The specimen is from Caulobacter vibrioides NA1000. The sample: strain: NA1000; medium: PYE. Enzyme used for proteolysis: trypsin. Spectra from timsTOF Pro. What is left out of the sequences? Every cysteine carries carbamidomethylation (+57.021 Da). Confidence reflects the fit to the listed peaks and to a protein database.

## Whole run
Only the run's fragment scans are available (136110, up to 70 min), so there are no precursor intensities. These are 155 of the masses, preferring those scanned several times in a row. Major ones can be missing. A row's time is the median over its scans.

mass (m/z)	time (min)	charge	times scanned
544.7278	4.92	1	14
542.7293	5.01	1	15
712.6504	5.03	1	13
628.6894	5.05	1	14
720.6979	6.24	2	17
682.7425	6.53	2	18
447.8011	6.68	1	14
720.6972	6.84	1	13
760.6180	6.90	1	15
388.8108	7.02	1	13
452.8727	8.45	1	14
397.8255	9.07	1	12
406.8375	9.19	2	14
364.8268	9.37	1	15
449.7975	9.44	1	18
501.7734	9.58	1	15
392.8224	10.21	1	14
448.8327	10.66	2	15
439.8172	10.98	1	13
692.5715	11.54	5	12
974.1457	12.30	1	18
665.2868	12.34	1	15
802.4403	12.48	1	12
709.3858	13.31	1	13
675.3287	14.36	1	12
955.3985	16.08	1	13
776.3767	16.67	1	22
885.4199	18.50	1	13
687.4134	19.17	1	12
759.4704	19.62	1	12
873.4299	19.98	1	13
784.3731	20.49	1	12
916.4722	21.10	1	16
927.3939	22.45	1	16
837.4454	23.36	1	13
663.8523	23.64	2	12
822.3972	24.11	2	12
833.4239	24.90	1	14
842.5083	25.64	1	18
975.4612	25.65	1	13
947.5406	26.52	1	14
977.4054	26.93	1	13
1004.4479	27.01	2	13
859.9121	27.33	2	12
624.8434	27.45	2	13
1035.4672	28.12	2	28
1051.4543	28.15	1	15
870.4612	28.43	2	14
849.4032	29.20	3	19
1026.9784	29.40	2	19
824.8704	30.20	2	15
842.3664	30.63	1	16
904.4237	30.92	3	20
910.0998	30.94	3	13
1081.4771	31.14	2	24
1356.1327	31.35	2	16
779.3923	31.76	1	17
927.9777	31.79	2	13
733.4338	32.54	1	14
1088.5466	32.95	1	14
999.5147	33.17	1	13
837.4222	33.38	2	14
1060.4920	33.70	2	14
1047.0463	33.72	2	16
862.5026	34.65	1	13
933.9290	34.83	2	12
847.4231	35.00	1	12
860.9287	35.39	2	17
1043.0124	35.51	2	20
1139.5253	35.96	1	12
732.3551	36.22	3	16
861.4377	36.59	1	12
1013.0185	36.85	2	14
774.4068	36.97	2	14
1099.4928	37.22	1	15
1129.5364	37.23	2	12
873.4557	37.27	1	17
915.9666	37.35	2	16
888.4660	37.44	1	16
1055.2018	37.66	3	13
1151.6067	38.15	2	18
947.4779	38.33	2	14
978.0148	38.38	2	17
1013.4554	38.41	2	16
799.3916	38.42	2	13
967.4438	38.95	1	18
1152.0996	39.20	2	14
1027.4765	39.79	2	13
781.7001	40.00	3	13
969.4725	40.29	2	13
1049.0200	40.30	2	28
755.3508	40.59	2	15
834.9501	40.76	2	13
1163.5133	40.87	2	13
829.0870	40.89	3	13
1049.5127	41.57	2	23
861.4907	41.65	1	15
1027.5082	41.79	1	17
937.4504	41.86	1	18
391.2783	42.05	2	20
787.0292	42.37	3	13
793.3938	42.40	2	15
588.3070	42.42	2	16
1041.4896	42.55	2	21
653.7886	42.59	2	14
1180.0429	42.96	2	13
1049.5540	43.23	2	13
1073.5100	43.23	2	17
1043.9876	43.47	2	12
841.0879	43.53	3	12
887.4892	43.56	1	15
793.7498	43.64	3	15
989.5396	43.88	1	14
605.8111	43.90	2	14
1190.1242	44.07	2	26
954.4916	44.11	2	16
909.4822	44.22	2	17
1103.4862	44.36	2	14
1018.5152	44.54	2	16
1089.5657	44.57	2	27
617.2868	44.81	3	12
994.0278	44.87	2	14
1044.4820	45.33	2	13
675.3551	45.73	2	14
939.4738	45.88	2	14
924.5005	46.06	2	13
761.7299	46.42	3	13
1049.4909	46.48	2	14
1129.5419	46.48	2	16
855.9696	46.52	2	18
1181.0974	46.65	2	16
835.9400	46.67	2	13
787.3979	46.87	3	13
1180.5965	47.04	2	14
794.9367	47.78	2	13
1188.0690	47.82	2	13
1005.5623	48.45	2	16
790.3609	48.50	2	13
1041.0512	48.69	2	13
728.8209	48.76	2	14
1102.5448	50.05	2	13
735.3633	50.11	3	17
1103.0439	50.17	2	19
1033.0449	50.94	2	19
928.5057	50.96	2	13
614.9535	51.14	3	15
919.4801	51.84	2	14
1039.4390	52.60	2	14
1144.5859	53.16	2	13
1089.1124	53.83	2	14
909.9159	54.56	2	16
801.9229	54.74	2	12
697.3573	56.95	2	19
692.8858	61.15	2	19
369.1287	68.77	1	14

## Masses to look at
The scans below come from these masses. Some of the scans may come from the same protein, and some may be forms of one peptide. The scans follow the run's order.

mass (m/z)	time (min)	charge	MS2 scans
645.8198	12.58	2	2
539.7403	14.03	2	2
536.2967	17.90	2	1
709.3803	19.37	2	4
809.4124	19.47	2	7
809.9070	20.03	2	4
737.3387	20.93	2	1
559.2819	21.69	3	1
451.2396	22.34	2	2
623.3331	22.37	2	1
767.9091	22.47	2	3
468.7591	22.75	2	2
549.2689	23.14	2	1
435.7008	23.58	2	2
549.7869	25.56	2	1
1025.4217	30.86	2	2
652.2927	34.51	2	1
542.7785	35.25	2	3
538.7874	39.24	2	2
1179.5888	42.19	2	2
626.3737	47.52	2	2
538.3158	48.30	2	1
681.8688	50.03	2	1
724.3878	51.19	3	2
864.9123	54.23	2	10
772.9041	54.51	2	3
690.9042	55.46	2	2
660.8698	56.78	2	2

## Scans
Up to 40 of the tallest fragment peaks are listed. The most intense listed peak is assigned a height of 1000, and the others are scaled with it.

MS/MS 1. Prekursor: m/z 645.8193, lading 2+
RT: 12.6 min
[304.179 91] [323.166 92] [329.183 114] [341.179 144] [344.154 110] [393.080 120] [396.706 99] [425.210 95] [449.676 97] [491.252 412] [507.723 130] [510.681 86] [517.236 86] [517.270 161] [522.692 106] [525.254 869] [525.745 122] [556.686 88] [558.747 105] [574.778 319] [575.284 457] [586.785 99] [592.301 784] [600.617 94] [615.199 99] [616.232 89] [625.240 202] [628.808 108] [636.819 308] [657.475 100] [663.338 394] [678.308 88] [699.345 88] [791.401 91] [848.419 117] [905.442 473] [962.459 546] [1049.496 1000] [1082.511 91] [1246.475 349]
Leading candidate: AAVSGGGQATSTQR 99%
Peak labels: y11 = 1049.496, y11^2 = 525.254, y5 = 592.301, y10 = 962.459, y9 = 905.442, y5-17 = 575.284, y4 = 491.252, y6 = 663.338, y12^2 = 574.778, parent-18^2 = 636.819, y8 = 848.419, b4 = 329.183, b6-18 = 425.210, y7 = 791.401, b9 = 699.345

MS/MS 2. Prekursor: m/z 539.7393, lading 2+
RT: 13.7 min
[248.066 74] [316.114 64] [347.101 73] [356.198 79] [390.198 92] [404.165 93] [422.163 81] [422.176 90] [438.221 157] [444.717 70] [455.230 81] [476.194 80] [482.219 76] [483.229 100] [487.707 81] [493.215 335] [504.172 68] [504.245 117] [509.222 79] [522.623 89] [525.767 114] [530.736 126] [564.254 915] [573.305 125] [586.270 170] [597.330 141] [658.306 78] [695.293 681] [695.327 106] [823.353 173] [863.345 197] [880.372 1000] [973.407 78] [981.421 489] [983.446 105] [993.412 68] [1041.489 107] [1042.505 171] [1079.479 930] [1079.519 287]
Leading candidate: PTGQMAASCR 99%
Peak labels: y8 = 880.372, y5 = 564.254, y6 = 695.293, y9 = 981.421, y4 = 493.215, y8-17 = 863.345, y7 = 823.353, b6 = 586.270, parent-18^2 = 530.736, y3-18 = 404.165, y3 = 422.176, y4-17 = 476.194

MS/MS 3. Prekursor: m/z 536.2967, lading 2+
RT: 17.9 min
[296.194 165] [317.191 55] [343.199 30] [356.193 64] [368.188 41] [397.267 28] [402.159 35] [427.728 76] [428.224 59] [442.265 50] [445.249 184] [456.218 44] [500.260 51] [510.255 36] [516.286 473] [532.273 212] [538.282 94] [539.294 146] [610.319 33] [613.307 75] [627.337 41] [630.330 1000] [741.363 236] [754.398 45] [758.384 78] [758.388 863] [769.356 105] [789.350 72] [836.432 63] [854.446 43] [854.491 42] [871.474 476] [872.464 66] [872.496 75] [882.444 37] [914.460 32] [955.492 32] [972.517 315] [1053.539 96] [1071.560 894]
Leading candidate: VTLQNAQAAR 99%
Peak labels: y6 = 630.330, y7 = 758.388, y8 = 871.474, y5 = 516.286, y9 = 972.517, y7-17 = 741.363, y4 = 445.249, b3-18 = 296.194, y8-17^2 = 427.728, y6-17 = 613.307, int LQN = 356.193, y4-17 = 428.224, y3 = 317.191, b4 = 442.265, y8-17 = 854.446, b6 = 627.337, b6-17 = 610.319, y9-17 = 955.492, int TLQ = 343.199

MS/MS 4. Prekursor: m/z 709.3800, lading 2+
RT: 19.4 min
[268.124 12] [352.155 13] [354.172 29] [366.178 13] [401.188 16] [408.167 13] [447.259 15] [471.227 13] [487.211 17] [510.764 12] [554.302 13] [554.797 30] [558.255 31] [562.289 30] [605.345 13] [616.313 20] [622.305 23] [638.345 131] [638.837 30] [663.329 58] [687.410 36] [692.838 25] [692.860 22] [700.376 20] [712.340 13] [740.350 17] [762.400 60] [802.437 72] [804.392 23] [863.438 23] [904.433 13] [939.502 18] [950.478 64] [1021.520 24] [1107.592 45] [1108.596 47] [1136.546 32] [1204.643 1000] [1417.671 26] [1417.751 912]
Leading candidate: AAAPPAHDATLVQR 90%
Peak labels: y11 = 1204.643, parent = 1417.751, y12^2 = 638.345, y7 = 802.437, y10 iso1 = 1108.596, y10 = 1107.592, y6 = 687.410, parent-18^2 = 700.376, y8 = 939.502, y10^2 = 554.302, b8^2 = 366.178

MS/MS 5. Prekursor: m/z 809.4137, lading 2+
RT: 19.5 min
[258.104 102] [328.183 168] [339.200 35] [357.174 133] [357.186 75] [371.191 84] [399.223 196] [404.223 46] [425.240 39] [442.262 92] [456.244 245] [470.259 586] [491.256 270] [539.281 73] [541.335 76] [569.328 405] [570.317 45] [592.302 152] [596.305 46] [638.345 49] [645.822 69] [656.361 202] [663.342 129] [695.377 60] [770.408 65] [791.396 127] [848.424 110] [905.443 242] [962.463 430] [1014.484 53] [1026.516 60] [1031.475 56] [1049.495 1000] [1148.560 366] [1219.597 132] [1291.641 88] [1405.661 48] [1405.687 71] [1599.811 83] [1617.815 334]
Compared with scan 1, this peptide measures about 327.19 Da heavier. Shared peaks include scan 1's y4, y5, y6, y7, y8, y9, y10 and y11. Moved by the same mass: that scan's b4 to 656.361 (b7 here), b9 to 1026.516 (b12 here).
Leading candidate: VIDAAVSGGGQATSTQR 99%
Peak labels: y11 = 1049.495, b5 = 470.259, y10 = 962.463, b6 = 569.328, y12 = 1148.560, parent = 1617.815, y4 = 491.256, y9 = 905.443, b7 = 656.361, b4 = 399.223, b3 = 328.183, y5 = 592.302, int DAAV = 357.174, y13 = 1219.597, y6 = 663.342, y7 = 791.396, y8 = 848.424, a5 = 442.262, int IDAA = 371.191, a6 = 541.335, y14^2 = 645.822, b9 = 770.408, b12 = 1026.516, b8-18 = 695.377, y11-18 = 1031.475, b7-18 = 638.345, y15 = 1405.661, y3 = 404.223

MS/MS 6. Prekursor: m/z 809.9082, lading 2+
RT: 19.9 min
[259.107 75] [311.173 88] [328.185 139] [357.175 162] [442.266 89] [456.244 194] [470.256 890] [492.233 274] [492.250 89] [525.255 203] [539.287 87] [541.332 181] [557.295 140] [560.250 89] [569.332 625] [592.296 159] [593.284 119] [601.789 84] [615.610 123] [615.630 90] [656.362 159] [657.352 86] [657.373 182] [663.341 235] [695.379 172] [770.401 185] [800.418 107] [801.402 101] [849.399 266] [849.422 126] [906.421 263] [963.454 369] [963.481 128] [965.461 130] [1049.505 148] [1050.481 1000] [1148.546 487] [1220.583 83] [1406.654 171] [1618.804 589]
Relative to scan 5, this peptide measures about 0.99 Da heavier. Shared peaks include that scan's b3, b5, b6, b7, b9, y5 and y6. Moved by the same mass: scan 5's y8 to 849.399, y9 to 906.421, y10 to 963.454, y11 to 1050.481, y13 to 1220.583.
Leading candidate: VIDAAVSGGGQ(deam)ATSTQR 70%; else VIDAAVSGGGQATSTQ(deam)R 25%
The site of the modification is ambiguous.
Peak labels, taking the likeliest candidate: y11 = 1050.481, b5 = 470.256, b6 = 569.332, parent = 1618.804, y10 = 963.454, y8 = 849.399, y9 = 906.421, y6 = 663.341, b9 = 770.401, a6 = 541.332, b8-18 = 695.379, y15 = 1406.654, int DAAV = 357.175, y5 = 592.296, b7 = 656.362, b3 = 328.185, parent-17^2 = 801.402, a5 = 442.266, y13-18^2 = 601.789, y13 = 1220.583

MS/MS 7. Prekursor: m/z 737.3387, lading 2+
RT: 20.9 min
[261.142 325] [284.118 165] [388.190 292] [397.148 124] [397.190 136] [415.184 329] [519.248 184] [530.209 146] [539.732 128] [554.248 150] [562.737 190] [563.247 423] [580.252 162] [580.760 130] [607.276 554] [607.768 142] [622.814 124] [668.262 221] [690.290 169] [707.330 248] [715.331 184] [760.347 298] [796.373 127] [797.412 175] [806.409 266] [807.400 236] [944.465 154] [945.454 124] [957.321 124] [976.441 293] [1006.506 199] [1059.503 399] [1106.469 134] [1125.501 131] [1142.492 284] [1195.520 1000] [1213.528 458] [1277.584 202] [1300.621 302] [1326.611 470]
Leading candidate: EADVDGKPDAGSALE 85%
Peak labels: b13-18 = 1195.520, b13^2 = 607.276, b14 = 1326.611, b13 = 1213.528, b12-17^2 = 563.247, y11 = 1059.503, b4 = 415.184, y2 = 261.142, b12 = 1142.492, b12-18^2 = 562.737, b7 = 715.331, y10 = 944.465, b5 = 530.209

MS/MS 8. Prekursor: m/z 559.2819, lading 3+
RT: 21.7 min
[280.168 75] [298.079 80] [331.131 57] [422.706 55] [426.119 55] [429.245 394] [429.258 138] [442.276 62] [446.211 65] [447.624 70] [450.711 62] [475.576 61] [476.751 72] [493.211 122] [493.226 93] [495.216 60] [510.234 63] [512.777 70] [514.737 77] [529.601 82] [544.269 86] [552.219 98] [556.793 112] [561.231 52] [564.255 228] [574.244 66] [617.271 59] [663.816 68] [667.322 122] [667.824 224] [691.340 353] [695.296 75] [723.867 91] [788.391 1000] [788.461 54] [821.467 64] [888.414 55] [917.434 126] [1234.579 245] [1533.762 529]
Leading candidate: AASLVRPTGQMAASCR 90%
Peak labels: y14 = 1533.762, y11 = 1234.579, y5 = 564.255, y12^2 = 667.322, b11^2 = 556.793, y13^2 = 723.867, y6 = 695.296

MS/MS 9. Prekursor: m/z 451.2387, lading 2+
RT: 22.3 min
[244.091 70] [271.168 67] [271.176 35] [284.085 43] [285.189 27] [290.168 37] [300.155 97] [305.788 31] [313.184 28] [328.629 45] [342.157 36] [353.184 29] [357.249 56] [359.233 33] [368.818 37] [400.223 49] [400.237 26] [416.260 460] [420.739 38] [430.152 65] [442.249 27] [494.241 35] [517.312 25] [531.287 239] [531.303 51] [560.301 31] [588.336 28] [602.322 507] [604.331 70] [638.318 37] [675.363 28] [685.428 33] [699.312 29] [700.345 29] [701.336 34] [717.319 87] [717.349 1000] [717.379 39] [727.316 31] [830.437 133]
Leading candidate: ALDADGALR 99%
Peak labels: y7 = 717.349, y6 = 602.322, y4 = 416.260, y5 = 531.287, y8 = 830.437, b3 = 300.155, int ADG = 244.091, y2-17 = 271.176, b4-18 = 353.184

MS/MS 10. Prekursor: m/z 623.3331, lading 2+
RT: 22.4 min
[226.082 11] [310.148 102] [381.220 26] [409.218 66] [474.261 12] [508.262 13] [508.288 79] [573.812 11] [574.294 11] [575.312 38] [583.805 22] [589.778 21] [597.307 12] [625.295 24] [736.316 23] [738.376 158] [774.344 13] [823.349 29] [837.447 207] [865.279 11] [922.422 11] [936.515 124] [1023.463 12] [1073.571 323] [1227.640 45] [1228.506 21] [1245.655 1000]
Leading candidate: TAHVVYTAIDR 99%
Peak labels: parent = 1245.655, y9 = 1073.571, y7 = 837.447, y6 = 738.376, y8 = 936.515, b3 = 310.148, b5 = 508.288, b4 = 409.218, y5 = 575.312, a4 = 381.220, y4 = 474.261

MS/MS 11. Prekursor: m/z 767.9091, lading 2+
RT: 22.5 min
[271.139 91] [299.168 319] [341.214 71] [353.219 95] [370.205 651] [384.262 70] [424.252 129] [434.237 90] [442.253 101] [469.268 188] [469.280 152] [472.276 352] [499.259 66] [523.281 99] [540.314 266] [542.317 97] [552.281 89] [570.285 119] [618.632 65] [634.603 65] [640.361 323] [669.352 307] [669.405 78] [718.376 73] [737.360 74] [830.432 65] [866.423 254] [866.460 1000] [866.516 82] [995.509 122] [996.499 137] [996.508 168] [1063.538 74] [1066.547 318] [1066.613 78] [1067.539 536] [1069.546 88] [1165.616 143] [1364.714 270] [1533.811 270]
Leading candidate: VAQAVAEPEPAPVEK 99%
Peak labels: y8 = 866.460, b4 = 370.205, y4 = 472.276, y6 = 640.361, b3 = 299.168, y10 = 1066.547, b7 = 669.352, y13 = 1364.714, b6 = 540.314, b5 = 469.280, y11 = 1165.616, y9 = 995.509, b6-17 = 523.281, int AQA = 271.139, b11 = 1063.538, y14^2 = 718.376

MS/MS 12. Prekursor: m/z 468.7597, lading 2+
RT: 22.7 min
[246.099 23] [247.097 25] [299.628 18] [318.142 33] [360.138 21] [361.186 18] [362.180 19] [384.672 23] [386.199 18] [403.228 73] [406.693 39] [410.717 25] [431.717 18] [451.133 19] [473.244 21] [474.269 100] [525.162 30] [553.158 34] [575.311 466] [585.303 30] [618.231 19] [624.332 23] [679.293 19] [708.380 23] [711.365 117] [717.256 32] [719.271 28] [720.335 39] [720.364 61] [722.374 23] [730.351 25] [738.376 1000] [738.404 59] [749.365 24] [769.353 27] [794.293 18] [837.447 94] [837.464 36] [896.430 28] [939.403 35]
Against scan 10, this peptide measures about 309.15 Da lighter. The peaks in common include that scan's y4, y5, y6 and y7.
Leading candidate: VVYTAIDR 99%
Peak labels: y6 = 738.376, y5 = 575.311, y4 = 474.269, y7 = 837.447, y3 = 403.228, y6-18 = 720.364, y7-17^2 = 410.717, y3-17 = 386.199, y6-17^2 = 361.186

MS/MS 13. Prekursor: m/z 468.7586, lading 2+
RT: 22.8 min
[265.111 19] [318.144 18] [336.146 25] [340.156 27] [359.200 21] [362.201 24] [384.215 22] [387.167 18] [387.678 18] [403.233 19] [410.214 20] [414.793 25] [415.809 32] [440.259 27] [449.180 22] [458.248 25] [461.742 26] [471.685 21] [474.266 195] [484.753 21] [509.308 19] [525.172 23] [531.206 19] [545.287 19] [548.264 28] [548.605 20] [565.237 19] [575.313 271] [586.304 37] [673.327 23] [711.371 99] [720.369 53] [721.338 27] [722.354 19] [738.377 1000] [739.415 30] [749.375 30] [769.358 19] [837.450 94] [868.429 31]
The same precursor as scan 12 and at about the same time. The peaks in common include scan 12's y3, y4, y5, y6 and y7.
Leading candidate: VVYTAIDR 99%
Peak labels: y6 = 738.377, y5 = 575.313, y4 = 474.266, y7 = 837.450, y6-18 = 720.369, y6-17 = 721.338, b3 = 362.201, y7-18^2 = 410.214, y3 = 403.233

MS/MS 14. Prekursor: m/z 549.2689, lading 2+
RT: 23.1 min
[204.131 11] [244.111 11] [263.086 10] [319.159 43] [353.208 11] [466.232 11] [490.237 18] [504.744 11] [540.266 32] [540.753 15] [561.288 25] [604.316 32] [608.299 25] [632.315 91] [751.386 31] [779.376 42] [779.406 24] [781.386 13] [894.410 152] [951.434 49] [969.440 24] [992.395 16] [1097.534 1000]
Leading candidate: ARFDAAFDGK 99%
Peak labels: parent = 1097.534, b8 = 894.410, b6 = 632.315, b9 = 951.434, y3 = 319.159, b7 = 779.376, a6 = 604.316, parent-18^2 = 540.266, a7 = 751.386, y6 = 608.299, b5 = 561.288, b4 = 490.237, parent-17^2 = 540.753, y9-18^2 = 504.744, y4 = 466.232, y2 = 204.131

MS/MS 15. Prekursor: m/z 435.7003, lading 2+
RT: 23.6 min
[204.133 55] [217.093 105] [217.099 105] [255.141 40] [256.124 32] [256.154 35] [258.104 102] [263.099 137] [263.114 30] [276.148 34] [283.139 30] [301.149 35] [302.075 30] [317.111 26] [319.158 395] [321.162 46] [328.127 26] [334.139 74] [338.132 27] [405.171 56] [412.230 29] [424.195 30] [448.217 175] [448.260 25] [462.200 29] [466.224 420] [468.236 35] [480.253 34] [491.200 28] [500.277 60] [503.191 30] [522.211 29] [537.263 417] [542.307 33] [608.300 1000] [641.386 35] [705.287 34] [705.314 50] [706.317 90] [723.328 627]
Relative to scan 14, this peptide measures about 227.14 Da lighter. Shared peaks include scan 14's y2, y3, y4 and y6. Moved by the same mass: scan 14's b4 to 263.099 (b2 here), b6 to 405.171 (b4 here).
Leading candidate: FDAAFDGK 99%
Peak labels: y6 = 608.300, y7 = 723.328, y4 = 466.224, y5 = 537.263, y3 = 319.158, y4-18 = 448.217, b2 = 263.099, b3 = 334.139, b4 = 405.171, y2 = 204.133, y7-18 = 705.314, y3-18 = 301.149

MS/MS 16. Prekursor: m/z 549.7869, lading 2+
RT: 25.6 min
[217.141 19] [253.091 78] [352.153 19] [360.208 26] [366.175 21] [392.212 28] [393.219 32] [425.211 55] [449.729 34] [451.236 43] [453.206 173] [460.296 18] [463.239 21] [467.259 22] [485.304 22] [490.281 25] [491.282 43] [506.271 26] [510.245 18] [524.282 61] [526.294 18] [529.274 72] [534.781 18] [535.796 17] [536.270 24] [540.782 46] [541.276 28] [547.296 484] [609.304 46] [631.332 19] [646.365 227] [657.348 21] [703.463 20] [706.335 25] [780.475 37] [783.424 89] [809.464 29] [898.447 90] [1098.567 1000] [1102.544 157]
Leading candidate: SLDHVGPFAR 99%
Peak labels: parent = 1098.567, y5 = 547.296, y6 = 646.365, b4 = 453.206, y8 = 898.447, y7 = 783.424, int DH = 253.091, a4 = 425.211, parent-18^2 = 540.782, b6 = 609.304, y8^2 = 449.729, y3 = 393.219, parent-17^2 = 541.276, y7^2 = 392.212, y9^2 = 506.271, y4 = 490.281, int LDH = 366.175

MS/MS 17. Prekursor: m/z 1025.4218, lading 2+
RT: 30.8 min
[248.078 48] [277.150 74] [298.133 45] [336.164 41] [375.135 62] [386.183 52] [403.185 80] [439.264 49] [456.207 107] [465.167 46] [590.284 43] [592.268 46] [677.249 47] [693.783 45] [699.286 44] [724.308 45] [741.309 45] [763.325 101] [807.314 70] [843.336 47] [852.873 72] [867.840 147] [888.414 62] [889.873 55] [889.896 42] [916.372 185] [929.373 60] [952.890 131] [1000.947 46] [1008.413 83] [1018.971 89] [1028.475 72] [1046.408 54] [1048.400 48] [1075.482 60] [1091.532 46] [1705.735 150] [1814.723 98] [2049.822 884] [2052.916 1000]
Leading candidate: DSLSAGCDVVLHCNGDMAE 80%
Peak labels: b17^2 = 916.372, y16^2 = 867.840, b5-18 = 456.207, b17-17 = 1814.723, b4 = 403.185, y9 = 1046.408, y4 = 465.167

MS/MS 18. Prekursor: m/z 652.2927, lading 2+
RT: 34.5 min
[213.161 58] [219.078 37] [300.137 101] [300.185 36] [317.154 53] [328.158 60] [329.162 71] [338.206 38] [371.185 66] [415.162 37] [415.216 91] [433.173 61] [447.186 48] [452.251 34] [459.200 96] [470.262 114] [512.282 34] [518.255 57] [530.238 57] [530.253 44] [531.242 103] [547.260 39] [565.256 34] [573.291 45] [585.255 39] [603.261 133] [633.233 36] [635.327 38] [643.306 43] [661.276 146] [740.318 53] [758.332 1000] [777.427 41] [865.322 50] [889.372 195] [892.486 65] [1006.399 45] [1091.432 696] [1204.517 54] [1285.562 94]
Leading candidate: VLSDMPMAMTAH 99%
Peak labels: y7 = 758.332, y10 = 1091.432, y8 = 889.372, y6 = 661.276, int PMAMTA = 603.261, int PMA = 300.137, y4 = 459.200, b4 = 415.216, y3 = 328.158, b2 = 213.161, y5 = 530.238, y11 = 1204.517, y7-18 = 740.318, b6 = 643.306

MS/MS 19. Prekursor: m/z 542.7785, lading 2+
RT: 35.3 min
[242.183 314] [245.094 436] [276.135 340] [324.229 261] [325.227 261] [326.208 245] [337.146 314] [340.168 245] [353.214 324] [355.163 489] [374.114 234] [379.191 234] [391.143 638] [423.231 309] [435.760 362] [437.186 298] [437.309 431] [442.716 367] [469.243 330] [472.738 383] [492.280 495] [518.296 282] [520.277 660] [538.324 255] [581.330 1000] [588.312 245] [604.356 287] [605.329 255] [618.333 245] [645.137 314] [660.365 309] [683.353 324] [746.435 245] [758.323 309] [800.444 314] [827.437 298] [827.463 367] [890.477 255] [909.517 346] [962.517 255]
Leading candidate: ADAPILIDQE 55%
Peak labels: b6 = 581.330, y3 = 391.143, b4 = 355.163, int PILI = 437.309, y7 = 827.463, b4-18 = 337.146, int PIL = 324.229, y3-17 = 374.114

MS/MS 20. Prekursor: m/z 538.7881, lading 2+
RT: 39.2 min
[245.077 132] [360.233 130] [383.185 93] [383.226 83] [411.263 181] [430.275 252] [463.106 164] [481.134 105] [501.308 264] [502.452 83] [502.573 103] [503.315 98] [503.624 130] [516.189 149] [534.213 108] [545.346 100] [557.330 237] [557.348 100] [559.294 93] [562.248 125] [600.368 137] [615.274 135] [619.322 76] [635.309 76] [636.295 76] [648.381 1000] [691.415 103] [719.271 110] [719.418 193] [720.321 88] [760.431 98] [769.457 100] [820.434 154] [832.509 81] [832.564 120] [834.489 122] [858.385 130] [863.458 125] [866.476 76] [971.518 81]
Leading candidate: EDLAFAAALR 99%
Peak labels: y6 = 648.381, y5 = 501.308, y4 = 430.275, y7 = 719.418, b2 = 245.077, y8 = 832.509

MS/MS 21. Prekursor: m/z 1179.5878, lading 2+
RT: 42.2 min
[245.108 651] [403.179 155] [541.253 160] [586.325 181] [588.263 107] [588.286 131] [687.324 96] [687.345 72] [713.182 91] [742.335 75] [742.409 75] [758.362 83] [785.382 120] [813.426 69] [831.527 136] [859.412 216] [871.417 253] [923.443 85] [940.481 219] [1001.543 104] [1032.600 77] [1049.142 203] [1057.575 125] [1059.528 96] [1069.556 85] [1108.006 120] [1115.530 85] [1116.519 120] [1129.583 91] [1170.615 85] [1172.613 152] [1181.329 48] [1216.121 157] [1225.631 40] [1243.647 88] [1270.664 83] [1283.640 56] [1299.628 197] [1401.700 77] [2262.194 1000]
Leading candidate: VSTQDGVATVTLADPTTLNAASPE 90%
Peak labels: b10-18 = 940.481, b9 = 859.412, y13 = 1299.628, y4 = 403.179, b12 = 1172.613, b6 = 588.263, b7 = 687.324, b11 = 1059.528, b13 = 1243.647, y11 = 1115.530, b8 = 758.362, b13-18 = 1225.631

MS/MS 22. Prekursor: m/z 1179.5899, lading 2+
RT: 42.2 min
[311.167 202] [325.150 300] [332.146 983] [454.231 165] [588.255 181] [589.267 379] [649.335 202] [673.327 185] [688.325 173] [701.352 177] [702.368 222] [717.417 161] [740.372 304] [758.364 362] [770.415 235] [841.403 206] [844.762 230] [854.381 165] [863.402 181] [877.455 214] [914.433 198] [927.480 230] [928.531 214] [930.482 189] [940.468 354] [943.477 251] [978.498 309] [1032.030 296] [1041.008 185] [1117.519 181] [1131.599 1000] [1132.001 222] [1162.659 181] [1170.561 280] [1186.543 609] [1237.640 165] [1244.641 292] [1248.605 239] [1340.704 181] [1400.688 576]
Leading candidate: VSTQDGVATVTLADPTTLNAASPE 90%
Peak labels: y3 = 332.146, y12 = 1186.543, y14 = 1400.688, b8 = 758.364, b10-18 = 940.468, b8-18 = 740.372, parent-18^2 = 1170.561, b9-18 = 841.403, b6 = 588.255, y7 = 701.352

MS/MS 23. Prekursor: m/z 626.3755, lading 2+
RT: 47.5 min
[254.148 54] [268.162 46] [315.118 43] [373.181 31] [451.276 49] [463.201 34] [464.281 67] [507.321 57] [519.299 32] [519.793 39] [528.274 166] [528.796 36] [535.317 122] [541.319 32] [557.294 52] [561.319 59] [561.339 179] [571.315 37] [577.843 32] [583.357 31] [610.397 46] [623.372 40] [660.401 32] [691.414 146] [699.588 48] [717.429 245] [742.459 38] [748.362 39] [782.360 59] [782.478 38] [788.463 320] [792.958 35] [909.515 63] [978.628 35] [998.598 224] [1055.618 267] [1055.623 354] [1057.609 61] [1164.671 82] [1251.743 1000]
Leading candidate: PVGPLAGVPFAVK 99%
Peak labels: parent = 1251.743, y11 = 1055.623, b9 = 788.463, y7 = 717.429, y10 = 998.598, y5 = 561.339, b8 = 691.414, b6 = 535.317, b5 = 464.281, b3 = 254.148, y9^2 = 451.276, int GPL = 268.162, y11-17^2 = 519.793, y12^2 = 577.843, y6 = 660.401

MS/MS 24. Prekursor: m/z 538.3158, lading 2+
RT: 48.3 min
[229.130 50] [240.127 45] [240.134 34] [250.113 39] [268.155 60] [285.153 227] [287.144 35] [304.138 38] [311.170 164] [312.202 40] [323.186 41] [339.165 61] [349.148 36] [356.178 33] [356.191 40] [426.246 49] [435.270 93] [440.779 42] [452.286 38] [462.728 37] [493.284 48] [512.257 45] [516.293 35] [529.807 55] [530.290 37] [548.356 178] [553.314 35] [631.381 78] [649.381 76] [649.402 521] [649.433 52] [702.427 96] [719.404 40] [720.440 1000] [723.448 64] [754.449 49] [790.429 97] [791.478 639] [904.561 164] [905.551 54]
Leading candidate: GNLAATLLFR 99%
Peak labels: y6 = 720.440, y7 = 791.478, y5 = 649.402, b3 = 285.153, y4 = 548.356, y8 = 904.561, y6-18 = 702.427, y3 = 435.270, b4-17 = 339.165, parent-17^2 = 529.807, b8 = 754.449, b4 = 356.191

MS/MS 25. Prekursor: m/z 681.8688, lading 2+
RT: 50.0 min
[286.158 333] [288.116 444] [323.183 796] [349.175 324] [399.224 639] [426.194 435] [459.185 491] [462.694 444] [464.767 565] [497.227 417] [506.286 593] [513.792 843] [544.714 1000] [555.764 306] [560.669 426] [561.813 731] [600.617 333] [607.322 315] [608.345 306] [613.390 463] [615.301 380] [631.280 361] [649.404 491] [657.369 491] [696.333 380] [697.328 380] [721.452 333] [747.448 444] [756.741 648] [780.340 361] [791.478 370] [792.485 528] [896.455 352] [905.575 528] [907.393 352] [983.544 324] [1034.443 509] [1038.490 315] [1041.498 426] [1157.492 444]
Leading candidate: TGEGNLAATLLFR 70%
Peak labels: b5 = 459.185, y5 = 649.404, b3 = 288.116, b8-18 = 696.333, b8-17 = 697.328, y7 = 791.478

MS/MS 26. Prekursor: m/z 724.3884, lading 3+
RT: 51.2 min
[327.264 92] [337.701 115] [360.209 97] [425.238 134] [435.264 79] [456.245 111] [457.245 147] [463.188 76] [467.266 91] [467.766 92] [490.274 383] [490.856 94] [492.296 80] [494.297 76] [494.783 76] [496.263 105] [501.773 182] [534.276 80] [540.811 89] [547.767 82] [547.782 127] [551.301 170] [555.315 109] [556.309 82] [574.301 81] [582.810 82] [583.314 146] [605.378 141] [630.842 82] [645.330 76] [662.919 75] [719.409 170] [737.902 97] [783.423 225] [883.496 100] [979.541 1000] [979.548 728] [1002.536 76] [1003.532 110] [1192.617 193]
Leading candidate: LHALGINVDCVPVLDVPDPK 99%
Peak labels: y9 = 979.548, y9^2 = 490.274, y7 = 783.423, b11 = 1192.617, b7 = 719.409, b6 = 605.378, int PVLD = 425.238, y4 = 456.245, y5 = 555.315, b7^2 = 360.209, b9^2 iso1 = 467.766, b9^2 = 467.266, b5 = 492.296, b4 = 435.264, b12^2 = 645.330

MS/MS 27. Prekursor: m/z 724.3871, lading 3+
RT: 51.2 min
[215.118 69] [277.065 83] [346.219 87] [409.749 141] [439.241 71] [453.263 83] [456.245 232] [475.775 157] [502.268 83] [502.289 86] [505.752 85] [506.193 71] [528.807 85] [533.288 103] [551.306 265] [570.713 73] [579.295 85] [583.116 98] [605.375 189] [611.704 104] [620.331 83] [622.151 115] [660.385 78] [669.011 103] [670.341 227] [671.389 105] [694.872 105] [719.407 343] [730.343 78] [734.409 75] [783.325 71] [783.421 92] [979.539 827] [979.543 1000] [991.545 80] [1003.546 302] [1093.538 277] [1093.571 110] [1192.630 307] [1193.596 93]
The same precursor as scan 26 and at about the same time. The peaks in common include scan 26's b6, b7, b11, y4, y7 and y9.
Leading candidate: LHALGINVDCVPVLDVPDPK 90%
Peak labels: y9 = 979.543, b7 = 719.407, b11 = 1192.630, b10 = 1093.538, y4 = 456.245, y6 = 670.341, b6 = 605.375, b8^2 = 409.749, b13^2 = 694.872, y7 = 783.421

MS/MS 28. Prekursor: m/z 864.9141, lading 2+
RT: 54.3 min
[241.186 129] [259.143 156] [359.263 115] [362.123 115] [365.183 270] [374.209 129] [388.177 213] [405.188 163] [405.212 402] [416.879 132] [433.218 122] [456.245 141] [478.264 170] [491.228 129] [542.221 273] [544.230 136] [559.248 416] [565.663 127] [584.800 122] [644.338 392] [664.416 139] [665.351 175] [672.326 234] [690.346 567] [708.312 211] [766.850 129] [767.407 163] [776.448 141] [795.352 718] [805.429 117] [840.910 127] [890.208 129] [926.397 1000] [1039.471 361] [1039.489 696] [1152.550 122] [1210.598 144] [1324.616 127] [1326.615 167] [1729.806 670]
Leading candidate: SIGFDGLLMSDDLSMK 99%
Peak labels: y8 = 926.397, y7 = 795.352, b7 = 690.346, b6-18 = 559.248, b4 = 405.212, y9 = 1039.471, y3 = 365.183, b7-18 = 672.326, y6 = 708.312, y4 = 478.264, y12 = 1324.616, y10 = 1152.550

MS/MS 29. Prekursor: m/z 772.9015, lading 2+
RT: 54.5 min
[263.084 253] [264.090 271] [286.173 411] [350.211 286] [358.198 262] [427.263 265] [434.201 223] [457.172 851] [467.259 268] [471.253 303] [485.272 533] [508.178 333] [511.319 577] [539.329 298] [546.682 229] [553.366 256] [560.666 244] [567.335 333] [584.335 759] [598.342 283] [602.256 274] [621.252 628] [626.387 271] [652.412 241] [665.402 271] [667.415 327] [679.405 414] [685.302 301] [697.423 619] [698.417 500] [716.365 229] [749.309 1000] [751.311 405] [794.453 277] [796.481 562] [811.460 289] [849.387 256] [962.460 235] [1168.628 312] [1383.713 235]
Leading candidate: LTAAGAVLVGALNMDE 99%
Peak labels: y7 = 749.309, b7 = 584.335, y5 = 621.252, b8 = 697.423, b9 = 796.481, b6 = 485.272, b8-18 = 679.405, b3 = 286.173, y4 = 508.178, b6-18 = 467.259, y2 = 263.084

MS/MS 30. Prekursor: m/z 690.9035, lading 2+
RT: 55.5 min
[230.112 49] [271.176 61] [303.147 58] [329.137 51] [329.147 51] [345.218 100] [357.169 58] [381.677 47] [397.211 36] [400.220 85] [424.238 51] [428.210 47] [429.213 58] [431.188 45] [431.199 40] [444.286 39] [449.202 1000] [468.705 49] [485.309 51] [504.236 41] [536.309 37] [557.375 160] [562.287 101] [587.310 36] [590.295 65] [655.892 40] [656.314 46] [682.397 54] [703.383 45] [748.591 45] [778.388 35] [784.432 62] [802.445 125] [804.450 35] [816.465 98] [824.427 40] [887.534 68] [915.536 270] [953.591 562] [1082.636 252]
Leading candidate: AGAVEPLWLVGLR 85%
Peak labels: y8 = 953.591, y9 = 1082.636, y5 = 557.375, y3 = 345.218, a5 = 400.220, y2-17 = 271.176, parent-17^2 = 682.397, b5 = 428.210, b8 = 824.427, y4 = 444.286

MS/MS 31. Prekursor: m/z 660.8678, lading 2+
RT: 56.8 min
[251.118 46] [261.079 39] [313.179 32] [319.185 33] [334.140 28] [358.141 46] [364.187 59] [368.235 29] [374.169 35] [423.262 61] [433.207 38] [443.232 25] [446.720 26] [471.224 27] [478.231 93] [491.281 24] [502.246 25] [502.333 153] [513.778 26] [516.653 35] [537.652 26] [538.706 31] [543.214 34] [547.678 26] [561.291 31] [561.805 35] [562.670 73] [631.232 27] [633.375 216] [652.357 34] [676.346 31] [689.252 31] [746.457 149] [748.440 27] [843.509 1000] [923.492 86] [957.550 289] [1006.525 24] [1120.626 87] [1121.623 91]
Leading candidate: TVYNPLMTLLR 99%
Peak labels: y7 = 843.509, y8 = 957.550, y5 = 633.375, y4 = 502.333, y6 = 746.457, b4 = 478.231, y9 iso1 = 1121.623, y9 = 1120.626, b3 = 364.187, parent-17^2 = 652.357, int PLMT = 443.232

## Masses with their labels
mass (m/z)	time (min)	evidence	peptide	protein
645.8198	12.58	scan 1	AAVSGGGQATSTQR	17 kDa surface antigen (A0A0H3C5P3)
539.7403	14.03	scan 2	PTGQMAASCR	17 kDa surface antigen (A0A0H3C5P3)
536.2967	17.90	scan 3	VTLQNAQAAR	AtzE family amidohydrolase (A0A0H3CAH9)
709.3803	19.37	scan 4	AAAPPAHDATLVQR	AtzE family amidohydrolase (A0A0H3CAH9)
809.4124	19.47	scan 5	VIDAAVSGGGQATSTQR	17 kDa surface antigen (A0A0H3C5P3)
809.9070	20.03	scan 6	VIDAAVSGGGQ(deam)ATSTQR (site uncertain)	17 kDa surface antigen (A0A0H3C5P3)
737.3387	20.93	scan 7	EADVDGKPDAGSALE	Enoyl-CoA hydratase (A0A0H3C7R8)
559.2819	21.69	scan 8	AASLVRPTGQMAASCR	17 kDa surface antigen (A0A0H3C5P3)
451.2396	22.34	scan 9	ALDADGALR	biotin--[biotin carboxyl-carrier protein] ligase (A0A0H3C9M0)
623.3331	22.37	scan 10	TAHVVYTAIDR	beta-N-acetylhexosaminidase (A0A0H3C9G9)
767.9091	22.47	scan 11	VAQAVAEPEPAPVEK	Nucleoside-diphosphate-sugar epimerase (A0A0H3CAD1)
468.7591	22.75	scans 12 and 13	VVYTAIDR	beta-N-acetylhexosaminidase (A0A0H3C9G9)
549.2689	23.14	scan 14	ARFDAAFDGK	beta-N-acetylhexosaminidase (A0A0H3C9G9)
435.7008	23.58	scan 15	FDAAFDGK	beta-N-acetylhexosaminidase (A0A0H3C9G9)
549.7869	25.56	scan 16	SLDHVGPFAR	AtzE family amidohydrolase (A0A0H3CAH9)
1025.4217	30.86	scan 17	DSLSAGCDVVLHCNGDMAE (uncertain)	beta-N-acetylhexosaminidase (A0A0H3C9G9), if the peptide is right
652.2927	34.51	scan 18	VLSDMPMAMTAH	beta-N-acetylhexosaminidase (A0A0H3C9G9)
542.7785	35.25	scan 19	ADAPILIDQE (uncertain)	beta-N-acetylhexosaminidase (A0A0H3C9G9), if the peptide is right
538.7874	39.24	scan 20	EDLAFAAALR	AtzE family amidohydrolase (A0A0H3CAH9)
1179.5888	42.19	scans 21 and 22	VSTQDGVATVTLADPTTLNAASPE	Enoyl-CoA hydratase (A0A0H3C7R8)
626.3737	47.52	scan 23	PVGPLAGVPFAVK	AtzE family amidohydrolase (A0A0H3CAH9)
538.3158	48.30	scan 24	GNLAATLLFR	biotin--[biotin carboxyl-carrier protein] ligase (A0A0H3C9M0)
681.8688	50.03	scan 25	TGEGNLAATLLFR (uncertain)	biotin--[biotin carboxyl-carrier protein] ligase (A0A0H3C9M0), if the peptide is right
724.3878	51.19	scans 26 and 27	LHALGINVDCVPVLDVPDPK	beta-N-acetylhexosaminidase (A0A0H3C9G9)
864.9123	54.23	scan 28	SIGFDGLLMSDDLSMK	beta-N-acetylhexosaminidase (A0A0H3C9G9)
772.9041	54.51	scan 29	LTAAGAVLVGALNMDE	AtzE family amidohydrolase (A0A0H3CAH9)
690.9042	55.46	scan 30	AGAVEPLWLVGLR	biotin--[biotin carboxyl-carrier protein] ligase (A0A0H3C9M0)
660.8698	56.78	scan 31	TVYNPLMTLLR	Enoyl-CoA hydratase (A0A0H3C7R8)

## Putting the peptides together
- Scans 1, 2, 5, 6 and 8: 4 peptides of 17 kDa surface antigen (CCNA_00359, A0A0H3C5P3). These scans cover residues 217-249 of its 265 residues.
- Scans 3, 4, 16, 20, 23 and 29: 6 peptides of AtzE family amidohydrolase (CCNA_02696, A0A0H3CAH9). These scans cover residues 65-77, 96-125, 208-217, 293-302 and 439-448 of its 464 residues.
- Scans 7, 21, 22 and 31: 3 peptides of Enoyl-CoA hydratase (CCNA_01927, A0A0H3C7R8). These scans cover residues 8-31 and 77-102 of its 267 residues.
- Scans 9, 24 and 30: 3 peptides of biotin--[biotin carboxyl-carrier protein] ligase (CCNA_02014, A0A0H3C9M0). These scans cover residues 31-43, 60-69 and 221-229 of its 250 residues. Scan 25 may belong here too.
- Scans 10, 12, 13, 14, 15, 18, 26, 27 and 28: 7 peptides of beta-N-acetylhexosaminidase (CCNA_02085, A0A0H3C9G9). These scans cover residues 119-138, 212-231, 249-264 and 334-343 of its 345 residues. Scans 17 and 19 may belong here too.